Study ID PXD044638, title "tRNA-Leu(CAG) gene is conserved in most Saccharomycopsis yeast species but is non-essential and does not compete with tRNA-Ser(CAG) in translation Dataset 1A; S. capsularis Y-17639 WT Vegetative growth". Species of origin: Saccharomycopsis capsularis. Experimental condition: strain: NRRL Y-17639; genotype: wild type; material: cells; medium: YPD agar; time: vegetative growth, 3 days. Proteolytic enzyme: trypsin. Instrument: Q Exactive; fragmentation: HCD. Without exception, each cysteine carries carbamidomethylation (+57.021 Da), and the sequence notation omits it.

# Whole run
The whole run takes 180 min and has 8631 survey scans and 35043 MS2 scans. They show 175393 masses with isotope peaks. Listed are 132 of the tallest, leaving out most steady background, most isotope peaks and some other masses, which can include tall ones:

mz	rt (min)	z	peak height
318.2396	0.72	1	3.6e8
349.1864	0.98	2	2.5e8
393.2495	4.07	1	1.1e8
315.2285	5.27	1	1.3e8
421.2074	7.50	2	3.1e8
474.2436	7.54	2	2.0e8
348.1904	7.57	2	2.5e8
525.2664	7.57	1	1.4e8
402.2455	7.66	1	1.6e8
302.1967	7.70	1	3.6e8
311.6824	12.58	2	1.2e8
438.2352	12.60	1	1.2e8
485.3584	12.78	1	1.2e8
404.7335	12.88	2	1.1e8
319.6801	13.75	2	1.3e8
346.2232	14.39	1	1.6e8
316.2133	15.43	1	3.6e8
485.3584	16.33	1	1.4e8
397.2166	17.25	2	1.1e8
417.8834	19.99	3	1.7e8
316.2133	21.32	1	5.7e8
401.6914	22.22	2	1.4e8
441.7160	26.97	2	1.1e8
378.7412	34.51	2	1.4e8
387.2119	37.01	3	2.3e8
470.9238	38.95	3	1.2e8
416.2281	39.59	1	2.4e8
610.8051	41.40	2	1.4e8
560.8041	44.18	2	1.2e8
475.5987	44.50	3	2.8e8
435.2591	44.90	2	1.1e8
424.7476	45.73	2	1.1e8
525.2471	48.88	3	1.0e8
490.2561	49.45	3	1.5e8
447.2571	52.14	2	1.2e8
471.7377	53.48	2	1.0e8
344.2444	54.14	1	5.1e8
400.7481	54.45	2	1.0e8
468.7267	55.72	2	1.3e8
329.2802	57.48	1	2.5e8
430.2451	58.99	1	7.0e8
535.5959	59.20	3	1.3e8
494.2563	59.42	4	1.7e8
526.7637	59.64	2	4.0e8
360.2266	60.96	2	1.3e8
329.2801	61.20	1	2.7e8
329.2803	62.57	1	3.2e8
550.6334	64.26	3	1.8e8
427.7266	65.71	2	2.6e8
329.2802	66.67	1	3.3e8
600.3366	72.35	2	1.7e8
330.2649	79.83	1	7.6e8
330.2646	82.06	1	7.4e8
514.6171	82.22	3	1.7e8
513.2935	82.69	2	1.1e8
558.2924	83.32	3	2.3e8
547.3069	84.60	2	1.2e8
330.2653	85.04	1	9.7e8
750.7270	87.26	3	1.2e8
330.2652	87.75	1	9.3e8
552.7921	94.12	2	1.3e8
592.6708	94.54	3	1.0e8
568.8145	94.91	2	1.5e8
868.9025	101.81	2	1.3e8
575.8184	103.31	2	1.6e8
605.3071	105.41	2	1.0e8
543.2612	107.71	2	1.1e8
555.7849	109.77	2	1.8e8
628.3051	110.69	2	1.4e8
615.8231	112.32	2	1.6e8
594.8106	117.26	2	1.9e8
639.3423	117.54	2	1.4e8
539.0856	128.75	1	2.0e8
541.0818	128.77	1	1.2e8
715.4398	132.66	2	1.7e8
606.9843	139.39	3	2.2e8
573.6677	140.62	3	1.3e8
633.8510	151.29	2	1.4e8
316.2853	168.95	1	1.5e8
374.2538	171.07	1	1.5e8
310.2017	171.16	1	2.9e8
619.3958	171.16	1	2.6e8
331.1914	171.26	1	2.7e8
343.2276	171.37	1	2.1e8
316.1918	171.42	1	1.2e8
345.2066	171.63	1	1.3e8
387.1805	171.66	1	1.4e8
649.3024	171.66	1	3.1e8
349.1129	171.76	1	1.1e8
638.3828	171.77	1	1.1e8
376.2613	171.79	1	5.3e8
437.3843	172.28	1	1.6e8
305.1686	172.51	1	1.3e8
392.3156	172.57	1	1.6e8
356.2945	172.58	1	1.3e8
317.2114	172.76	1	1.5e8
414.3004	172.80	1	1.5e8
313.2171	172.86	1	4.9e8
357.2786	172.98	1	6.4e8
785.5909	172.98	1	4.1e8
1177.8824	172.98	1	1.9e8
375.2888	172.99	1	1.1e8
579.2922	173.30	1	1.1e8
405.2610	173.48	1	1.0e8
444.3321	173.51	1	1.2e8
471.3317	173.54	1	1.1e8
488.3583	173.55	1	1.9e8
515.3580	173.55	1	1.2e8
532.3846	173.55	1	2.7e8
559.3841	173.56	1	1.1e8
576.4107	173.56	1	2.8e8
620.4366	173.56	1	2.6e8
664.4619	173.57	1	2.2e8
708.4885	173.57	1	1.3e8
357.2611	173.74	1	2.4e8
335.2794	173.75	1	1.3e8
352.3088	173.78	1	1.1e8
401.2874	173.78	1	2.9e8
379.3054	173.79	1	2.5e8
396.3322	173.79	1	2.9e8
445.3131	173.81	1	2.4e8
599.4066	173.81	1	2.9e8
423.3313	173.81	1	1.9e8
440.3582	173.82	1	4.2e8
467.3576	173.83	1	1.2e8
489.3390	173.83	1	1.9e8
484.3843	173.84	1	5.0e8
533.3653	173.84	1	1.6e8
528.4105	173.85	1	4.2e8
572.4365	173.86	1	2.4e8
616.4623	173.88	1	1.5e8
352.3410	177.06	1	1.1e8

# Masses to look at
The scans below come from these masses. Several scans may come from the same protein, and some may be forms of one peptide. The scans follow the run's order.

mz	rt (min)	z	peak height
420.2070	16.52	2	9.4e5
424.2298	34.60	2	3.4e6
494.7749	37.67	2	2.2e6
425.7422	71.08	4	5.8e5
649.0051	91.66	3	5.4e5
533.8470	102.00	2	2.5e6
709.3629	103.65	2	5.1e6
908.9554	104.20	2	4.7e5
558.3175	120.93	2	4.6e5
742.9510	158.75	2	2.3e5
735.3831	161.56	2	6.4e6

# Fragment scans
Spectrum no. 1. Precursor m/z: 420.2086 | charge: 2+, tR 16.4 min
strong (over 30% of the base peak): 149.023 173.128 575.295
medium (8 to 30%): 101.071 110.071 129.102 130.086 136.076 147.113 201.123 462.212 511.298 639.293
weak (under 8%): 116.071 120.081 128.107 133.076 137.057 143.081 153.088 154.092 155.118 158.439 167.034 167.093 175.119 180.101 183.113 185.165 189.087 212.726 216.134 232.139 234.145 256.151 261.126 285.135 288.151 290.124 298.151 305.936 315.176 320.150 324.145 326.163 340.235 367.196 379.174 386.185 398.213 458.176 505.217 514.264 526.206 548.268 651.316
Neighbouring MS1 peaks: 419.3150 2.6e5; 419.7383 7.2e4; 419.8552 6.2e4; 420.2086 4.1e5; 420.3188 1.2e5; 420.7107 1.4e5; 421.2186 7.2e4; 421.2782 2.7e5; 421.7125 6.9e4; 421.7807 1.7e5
What each peak is: a(2) 173.13, y(1) 175.12, b(2)-H2O 183.11, b(2) 201.12, y(2) 232.14, y(5)-CH4SO++ 288.15, y(3)-CH4SO 315.18, y(5)++ 320.15, y(3) 379.17, y(4)-CH4SO 462.21, y(4) 526.21, y(5)-CH4SO 575.30, y(5) 639.29
ID: TVLM[Oxidation]M[Oxidation]GR
How sure: confident, 99%
Protein: Elongation factor 2 (DASC09_040460, A0AAV5QQ82, Saccharomycopsis crataegensis)

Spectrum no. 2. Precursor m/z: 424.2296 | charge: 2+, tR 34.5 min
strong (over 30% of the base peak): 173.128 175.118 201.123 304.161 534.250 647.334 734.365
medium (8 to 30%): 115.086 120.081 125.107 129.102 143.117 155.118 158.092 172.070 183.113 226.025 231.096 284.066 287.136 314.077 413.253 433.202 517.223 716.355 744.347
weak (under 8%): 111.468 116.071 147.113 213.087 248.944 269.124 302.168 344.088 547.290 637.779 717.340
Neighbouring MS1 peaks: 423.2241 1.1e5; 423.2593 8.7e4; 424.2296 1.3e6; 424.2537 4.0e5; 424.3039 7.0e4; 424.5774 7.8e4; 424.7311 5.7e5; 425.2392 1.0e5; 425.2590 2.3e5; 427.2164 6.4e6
What each peak is: y(1)-NH3 158.09, a(2) 173.13, y(1) 175.12, b(2)-H2O 183.11, b(2) 201.12, internal TE-H2O 213.09, internal TE 231.10, y(2)-NH3 287.14, internal SIT 302.17, y(2) 304.16, y(3) 433.20, y(4)-NH3 517.22, y(4) 534.25, y(5) 647.33, y(6)-H2O 716.36, y(6)-NH3 717.34, y(6) 734.37
ID: LSITEER
How sure: confident, 99%
Protein: 40S ribosomal protein S4 (DASC09_021130, A0AAV5QIW6, Saccharomycopsis crataegensis)

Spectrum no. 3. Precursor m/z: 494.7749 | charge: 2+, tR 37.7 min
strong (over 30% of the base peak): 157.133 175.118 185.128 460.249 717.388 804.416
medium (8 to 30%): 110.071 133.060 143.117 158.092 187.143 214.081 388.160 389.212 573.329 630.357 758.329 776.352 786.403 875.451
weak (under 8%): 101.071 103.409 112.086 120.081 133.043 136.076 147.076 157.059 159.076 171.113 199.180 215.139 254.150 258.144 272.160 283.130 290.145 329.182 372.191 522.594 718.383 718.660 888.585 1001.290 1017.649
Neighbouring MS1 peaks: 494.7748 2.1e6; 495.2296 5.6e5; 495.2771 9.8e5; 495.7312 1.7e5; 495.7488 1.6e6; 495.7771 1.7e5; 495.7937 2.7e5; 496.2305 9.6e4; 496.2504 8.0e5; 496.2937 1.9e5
What each peak is: R-NH3 immonium 112.09, internal GL-CO 143.12, a(2) 157.13, y(1)-NH3 158.09, internal AS 159.08, internal GL 171.11, y(1) 175.12, b(2) 185.13, b(3)-H2O 254.15, internal SGL 258.14, b(3) 272.16, y(2) 290.15, internal SGLA 329.18, y(3)-NH3 372.19, y(3) 389.21, y(4) 460.25, y(5) 573.33, y(6) 630.36, y(7) 717.39, y(8)-H2O 786.40, y(8) 804.42, y(9) 875.45
ID: LASSGLAVDR
How sure: confident, 99%
Protein: Carnitine O-acetyltransferase, mitochondrial (DASC09_040790, A0AAV5QPY3, Saccharomycopsis crataegensis)

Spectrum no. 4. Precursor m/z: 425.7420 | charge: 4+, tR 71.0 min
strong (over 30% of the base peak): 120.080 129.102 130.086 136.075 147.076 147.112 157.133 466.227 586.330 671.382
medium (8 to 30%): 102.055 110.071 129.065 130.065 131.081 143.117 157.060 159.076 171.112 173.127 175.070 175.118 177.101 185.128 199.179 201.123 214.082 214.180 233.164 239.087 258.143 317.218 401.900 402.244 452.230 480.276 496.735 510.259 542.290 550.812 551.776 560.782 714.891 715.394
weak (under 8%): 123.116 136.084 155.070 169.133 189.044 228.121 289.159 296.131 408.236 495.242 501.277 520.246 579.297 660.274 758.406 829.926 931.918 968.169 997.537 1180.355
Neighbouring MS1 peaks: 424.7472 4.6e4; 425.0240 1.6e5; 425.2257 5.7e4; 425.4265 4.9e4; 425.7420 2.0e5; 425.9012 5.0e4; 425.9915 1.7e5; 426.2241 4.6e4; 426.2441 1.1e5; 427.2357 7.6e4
What each peak is: H immonium 110.07, y(1)-H2O 129.10, y(1)-NH3 130.09, Y immonium 136.08, y(1) 147.11, a(2) 157.13, b(2) 185.13, internal SGL 258.14, y(3) 317.22, y(4) 480.28, y(8)++ 501.28, y(9)-NH3++ 542.29, y(9)++ 550.81, y(10)++ 586.33, y(12)++ 671.38, y(13)++ 714.89, y(13)++ iso1 715.39, y(14)++ 758.41
ID: LASSGLAVDRHIYGLK
How sure: confident, 99%
Protein: Carnitine O-acetyltransferase, mitochondrial (DASC09_040790, A0AAV5QPY3, Saccharomycopsis crataegensis)

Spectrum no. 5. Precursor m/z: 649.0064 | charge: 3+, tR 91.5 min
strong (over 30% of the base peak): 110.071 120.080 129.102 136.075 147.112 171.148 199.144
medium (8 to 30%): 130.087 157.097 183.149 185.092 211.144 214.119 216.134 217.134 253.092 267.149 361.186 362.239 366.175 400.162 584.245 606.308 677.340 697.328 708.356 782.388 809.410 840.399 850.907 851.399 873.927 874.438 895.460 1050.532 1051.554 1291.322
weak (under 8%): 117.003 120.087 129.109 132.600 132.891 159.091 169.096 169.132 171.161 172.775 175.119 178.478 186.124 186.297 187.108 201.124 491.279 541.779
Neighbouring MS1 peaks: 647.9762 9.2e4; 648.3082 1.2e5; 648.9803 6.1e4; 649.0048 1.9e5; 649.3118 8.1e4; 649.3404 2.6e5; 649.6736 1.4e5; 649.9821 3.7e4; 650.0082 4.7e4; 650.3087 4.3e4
What each peak is: H immonium 110.07, F immonium 120.08, y(1)-H2O 129.10, y(1)-NH3 130.09, Y immonium 136.08, y(1) 147.11, internal SP-CO 157.10, internal VS-H2O 169.10, a(2) 171.15, internal IP-CO 183.15, internal SP 185.09, internal VS 187.11, b(2) 199.14, internal IP 211.14, internal SK 216.13, internal HD 253.09, y(3) 362.24, internal HDI 366.18, y(4) 491.28, y(5) 606.31, y(6) 677.34, y(12)++ 708.36, b(7) 782.39, y(7) 840.40, y(15)++ 873.93, b(8) 895.46, y(9) 1050.53
ID: VVSPFHDIPLYADESKK
How sure: confident, 99%
Protein: Inorganic pyrophosphatase (DASC09_063420, A0AAV5QVN7, Saccharomycopsis crataegensis)

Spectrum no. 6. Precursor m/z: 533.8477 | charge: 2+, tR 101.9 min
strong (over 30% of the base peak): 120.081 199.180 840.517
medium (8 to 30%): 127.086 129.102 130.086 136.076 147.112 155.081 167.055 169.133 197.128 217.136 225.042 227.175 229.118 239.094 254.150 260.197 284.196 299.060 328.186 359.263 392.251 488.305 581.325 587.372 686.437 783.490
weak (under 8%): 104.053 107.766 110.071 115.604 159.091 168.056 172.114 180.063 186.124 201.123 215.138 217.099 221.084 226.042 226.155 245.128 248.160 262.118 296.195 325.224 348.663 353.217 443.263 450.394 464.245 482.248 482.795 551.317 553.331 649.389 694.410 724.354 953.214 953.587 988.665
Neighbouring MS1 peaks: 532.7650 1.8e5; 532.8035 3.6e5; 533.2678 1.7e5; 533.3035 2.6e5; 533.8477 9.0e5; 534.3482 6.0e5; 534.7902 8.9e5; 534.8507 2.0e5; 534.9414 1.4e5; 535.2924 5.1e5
What each peak is: internal GP-CO 127.09, y(1)-H2O 129.10, y(1)-NH3 130.09, y(1) 147.11, internal GP 155.08, internal PV-CO 169.13, internal PV 197.13, a(2) 199.18, internal VE-CO 201.12, b(2) 227.18, internal VE 229.12, internal GPV 254.15, y(2) 260.20, b(3) 284.20, internal PVV 296.20, internal VVE 328.19, internal GPVV 353.22, y(3) 359.26, y(7)++ 392.25, y(4) 488.31, y(5) 587.37, y(6) 686.44, y(7) 783.49, y(8) 840.52, y(9) 953.59
ID: LLGPVVEVLK
How sure: confident, 99%
Protein: cAMP-dependent protein kinase regulatory subunit (DASC09_017980, A0AAV5QI04, Saccharomycopsis crataegensis)

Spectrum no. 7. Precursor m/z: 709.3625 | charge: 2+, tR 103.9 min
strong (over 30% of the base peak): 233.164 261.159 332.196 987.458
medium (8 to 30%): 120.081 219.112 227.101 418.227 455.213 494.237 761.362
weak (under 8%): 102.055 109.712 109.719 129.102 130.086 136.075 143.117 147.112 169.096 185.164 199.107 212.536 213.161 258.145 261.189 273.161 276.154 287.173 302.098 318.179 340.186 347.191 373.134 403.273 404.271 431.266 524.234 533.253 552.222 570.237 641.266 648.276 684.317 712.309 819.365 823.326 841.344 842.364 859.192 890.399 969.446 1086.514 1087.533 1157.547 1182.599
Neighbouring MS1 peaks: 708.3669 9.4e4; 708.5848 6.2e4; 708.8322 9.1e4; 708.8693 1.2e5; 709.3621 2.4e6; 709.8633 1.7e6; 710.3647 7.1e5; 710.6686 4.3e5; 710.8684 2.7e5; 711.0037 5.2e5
What each peak is: E immonium 102.06, F immonium 120.08, y(1)-H2O 129.10, y(1)-NH3 130.09, y(1) 147.11, internal PE-CO 199.11, internal FA 219.11, internal PE 227.10, a(2) 233.16, y(2)-H2O 258.15, b(2) 261.16, y(2) 276.15, internal DDA 302.10, internal FAV 318.18, b(3) 332.20, internal PEL 340.19, y(3) 347.19, internal DDAA 373.13, y(4) 418.23, b(4) 431.27, internal PELD 455.21, y(9)++ 494.24, y(5) 533.25, internal PELDD 570.24, y(6) 648.28, y(7) 761.36, y(8) 890.40, y(9)-H2O 969.45, y(9) 987.46, y(10) 1086.51
ID: IFAVPELDDAAEK
How sure: confident, 99%
Protein: Succinate--CoA ligase [ADP-forming] subunit beta, mitochondrial (DASC09_016000, A0AAV5QIG4, Saccharomycopsis crataegensis)

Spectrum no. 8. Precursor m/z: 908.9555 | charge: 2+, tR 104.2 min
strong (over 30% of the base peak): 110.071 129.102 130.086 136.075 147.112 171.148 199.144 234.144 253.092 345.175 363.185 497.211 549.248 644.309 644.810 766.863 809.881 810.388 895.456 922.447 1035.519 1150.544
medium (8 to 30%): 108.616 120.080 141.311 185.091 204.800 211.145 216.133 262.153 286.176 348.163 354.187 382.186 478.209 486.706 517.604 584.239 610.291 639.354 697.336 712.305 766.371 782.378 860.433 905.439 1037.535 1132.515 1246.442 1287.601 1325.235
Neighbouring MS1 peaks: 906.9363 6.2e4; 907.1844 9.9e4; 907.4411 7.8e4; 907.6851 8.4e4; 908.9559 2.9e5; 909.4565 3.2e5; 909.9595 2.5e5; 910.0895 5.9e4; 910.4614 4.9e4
Relative to scan 5, the neutral mass is about 128.10 Da lighter. The peaks in common include that scan's b(2), b(7), b(8) and y(1). Shifted by that mass: scan 5's y(3) to 234.14 (y(2) here), y(4) to 363.19 (y(3) here), y(5) to 478.21 (y(4) here), y(6) to 549.25 (y(5) here), y(7) to 712.31 (y(6) here).
What each peak is: H immonium 110.07, F immonium 120.08, y(1)-H2O 129.10, y(1)-NH3 130.09, Y immonium 136.08, y(1) 147.11, a(2) 171.15, internal SP 185.09, b(2) 199.14, internal IP 211.15, y(2)-H2O 216.13, y(2) 234.14, internal HD 253.09, b(3) 286.18, y(3)-H2O 345.18, y(3) 363.19, internal PFH 382.19, y(4) 478.21, internal PFHD 497.21, y(5) 549.25, internal PFHDI 610.29, y(11)++ 644.31, y(11)++ iso1 644.81, y(6) 712.31, y(13)++ 766.37, b(7) 782.38, y(14)++ 809.88, y(14)++ iso1 810.39, b(8) 895.46, y(8)-NH3 905.44, y(8) 922.45, y(9) 1035.52, y(10) 1150.54, y(11) 1287.60
ID: VVSPFHDIPLYADESK
How sure: confident, 99%
Protein: Inorganic pyrophosphatase (DASC09_063420, A0AAV5QVN7, Saccharomycopsis crataegensis)

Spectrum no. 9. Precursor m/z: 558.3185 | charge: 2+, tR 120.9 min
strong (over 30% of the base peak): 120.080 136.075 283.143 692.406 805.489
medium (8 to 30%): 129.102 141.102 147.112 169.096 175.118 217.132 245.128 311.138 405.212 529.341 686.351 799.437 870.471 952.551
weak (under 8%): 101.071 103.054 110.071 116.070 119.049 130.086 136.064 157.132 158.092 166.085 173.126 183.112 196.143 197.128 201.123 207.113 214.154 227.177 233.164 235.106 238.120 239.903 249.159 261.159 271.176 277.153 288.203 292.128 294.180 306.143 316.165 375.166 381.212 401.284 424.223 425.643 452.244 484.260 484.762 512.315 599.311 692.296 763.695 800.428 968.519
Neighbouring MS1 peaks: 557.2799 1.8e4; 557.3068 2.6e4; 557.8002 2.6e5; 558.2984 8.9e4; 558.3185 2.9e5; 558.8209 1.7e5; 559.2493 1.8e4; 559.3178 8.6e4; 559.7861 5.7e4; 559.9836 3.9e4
What each peak is: Q immonium 101.07, F immonium 120.08, Y immonium 136.08, y(1)-NH3 158.09, y(1) 175.12, internal IL 227.18, internal FL-CO 233.16, internal LY-CO 249.16, internal FL 261.16, y(2)-NH3 271.18, internal LY 277.15, a(2) 283.14, y(2) 288.20, internal YQ 292.13, b(2) 311.14, y(3) 401.28, internal LYQ 405.21, b(3) 424.22, y(4)-NH3 512.32, y(4) 529.34, y(5) 692.41, y(6) 805.49, y(7) 952.55
ID: YFLYQILR
How sure: confident, 99%
Protein: a variant or close relative of Mitogen-activated protein kinase (DASC09_025020, A0AAV5QKN1, Saccharomycopsis crataegensis)

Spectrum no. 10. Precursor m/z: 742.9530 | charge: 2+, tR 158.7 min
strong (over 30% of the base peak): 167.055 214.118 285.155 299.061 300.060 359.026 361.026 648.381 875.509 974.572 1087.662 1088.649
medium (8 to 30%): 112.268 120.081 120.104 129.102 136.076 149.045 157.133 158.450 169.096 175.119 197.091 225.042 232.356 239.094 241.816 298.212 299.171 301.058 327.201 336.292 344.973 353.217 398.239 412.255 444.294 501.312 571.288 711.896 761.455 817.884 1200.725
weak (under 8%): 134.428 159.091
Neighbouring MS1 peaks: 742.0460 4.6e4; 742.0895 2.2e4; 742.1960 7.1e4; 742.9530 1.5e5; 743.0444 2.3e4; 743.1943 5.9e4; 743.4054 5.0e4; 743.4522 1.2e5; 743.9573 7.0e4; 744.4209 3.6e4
What each peak is: F immonium 120.08, y(1) 175.12, b(2)-NH3 197.09, b(2) 214.12, b(3) 285.16, internal AIL 298.21, internal NAI 299.17, internal LVN 327.20, b(4) 398.24, internal NAIL 412.26, y(4) 444.29, y(5) 501.31, y(6) 648.38, y(7) 761.46, y(8) 875.51, y(9) 974.57, y(10) 1087.66, y(11) 1200.73
ID: VNAILVNIFGGIVR
How sure: confident, 99%
Protein: Succinate--CoA ligase [ADP-forming] subunit beta, mitochondrial (DASC09_016000, A0AAV5QIG4, Saccharomycopsis crataegensis)

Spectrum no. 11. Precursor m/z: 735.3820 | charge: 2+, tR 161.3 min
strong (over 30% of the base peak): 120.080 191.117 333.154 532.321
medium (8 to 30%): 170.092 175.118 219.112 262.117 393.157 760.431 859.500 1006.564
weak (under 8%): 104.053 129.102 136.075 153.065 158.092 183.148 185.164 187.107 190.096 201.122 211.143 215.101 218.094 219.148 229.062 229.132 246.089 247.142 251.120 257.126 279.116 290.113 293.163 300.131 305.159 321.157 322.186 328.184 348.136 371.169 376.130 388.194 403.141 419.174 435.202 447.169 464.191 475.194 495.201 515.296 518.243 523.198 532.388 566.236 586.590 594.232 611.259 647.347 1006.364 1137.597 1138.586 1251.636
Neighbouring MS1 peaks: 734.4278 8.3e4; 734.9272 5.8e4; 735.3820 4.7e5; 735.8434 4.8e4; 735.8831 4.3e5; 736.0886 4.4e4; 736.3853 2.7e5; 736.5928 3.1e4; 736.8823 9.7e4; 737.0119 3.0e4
What each peak is: M immonium 104.05, F immonium 120.08, y(1)-NH3 158.09, y(1) 175.12, internal PI-CO 183.15, a(2) 191.12, internal PI 211.14, internal NM-CO 218.09, b(2) 219.11, internal FV-CO 219.15, internal NM 246.09, internal FV 247.14, internal MF-CO 251.12, internal FN 262.12, internal MF 279.12, a(3) 305.16, y(2) 322.19, internal VLD 328.18, b(3) 333.15, internal FNM 393.16, b(4)-NH3 447.17, b(4) 464.19, y(4)-NH3 515.30, y(4) 532.32, b(5)-NH3 594.23, b(5) 611.26, y(5) 647.35, y(6) 760.43, y(7) 859.50, y(8) 1006.56, y(9) 1137.60
ID: AFNMFVLDPIFR
How sure: confident, 99%
Protein: Elongation factor 2 (DASC09_040460, A0AAV5QQ82, Saccharomycopsis crataegensis)

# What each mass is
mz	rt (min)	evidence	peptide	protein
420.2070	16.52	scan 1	TVLM[Oxidation]M[Oxidation]GR	Elongation factor 2 (A0AAV5QQ82)
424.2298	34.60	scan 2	LSITEER	40S ribosomal protein S4 (A0AAV5QIW6)
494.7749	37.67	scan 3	LASSGLAVDR	Carnitine O-acetyltransferase, mitochondrial (A0AAV5QPY3)
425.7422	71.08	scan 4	LASSGLAVDRHIYGLK	Carnitine O-acetyltransferase, mitochondrial (A0AAV5QPY3)
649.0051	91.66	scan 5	VVSPFHDIPLYADESKK	Inorganic pyrophosphatase (A0AAV5QVN7)
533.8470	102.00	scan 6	LLGPVVEVLK	cAMP-dependent protein kinase regulatory subunit (A0AAV5QI04)
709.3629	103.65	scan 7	IFAVPELDDAAEK	Succinate--CoA ligase [ADP-forming] subunit beta, mitochondrial (A0AAV5QIG4)
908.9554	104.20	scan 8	VVSPFHDIPLYADESK	Inorganic pyrophosphatase (A0AAV5QVN7)
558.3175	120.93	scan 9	YFLYQILR	a variant or close relative of Mitogen-activated protein kinase (A0AAV5QKN1)
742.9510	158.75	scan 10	VNAILVNIFGGIVR	Succinate--CoA ligase [ADP-forming] subunit beta, mitochondrial (A0AAV5QIG4)
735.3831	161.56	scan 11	AFNMFVLDPIFR	Elongation factor 2 (A0AAV5QQ82)

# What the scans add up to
- Scans 1 and 11: 2 peptides of Elongation factor 2 (DASC09_040460, A0AAV5QQ82, Saccharomycopsis crataegensis). These scans cover residues 272-283 and 434-440 of its 842 residues.
- Scans 3 and 4: 2 peptides of Carnitine O-acetyltransferase, mitochondrial (DASC09_040790, A0AAV5QPY3, Saccharomycopsis crataegensis). These scans cover residues 536-551 of its 652 residues.
- Scans 5 and 8: 2 peptides of Inorganic pyrophosphatase (DASC09_063420, A0AAV5QVN7, Saccharomycopsis crataegensis). These scans cover residues 26-42 of its 287 residues.
- Scans 7 and 10: 2 peptides of Succinate--CoA ligase [ADP-forming] subunit beta, mitochondrial (DASC09_016000, A0AAV5QIG4, Saccharomycopsis crataegensis). These scans cover residues 342-355 and 399-411 of its 432 residues.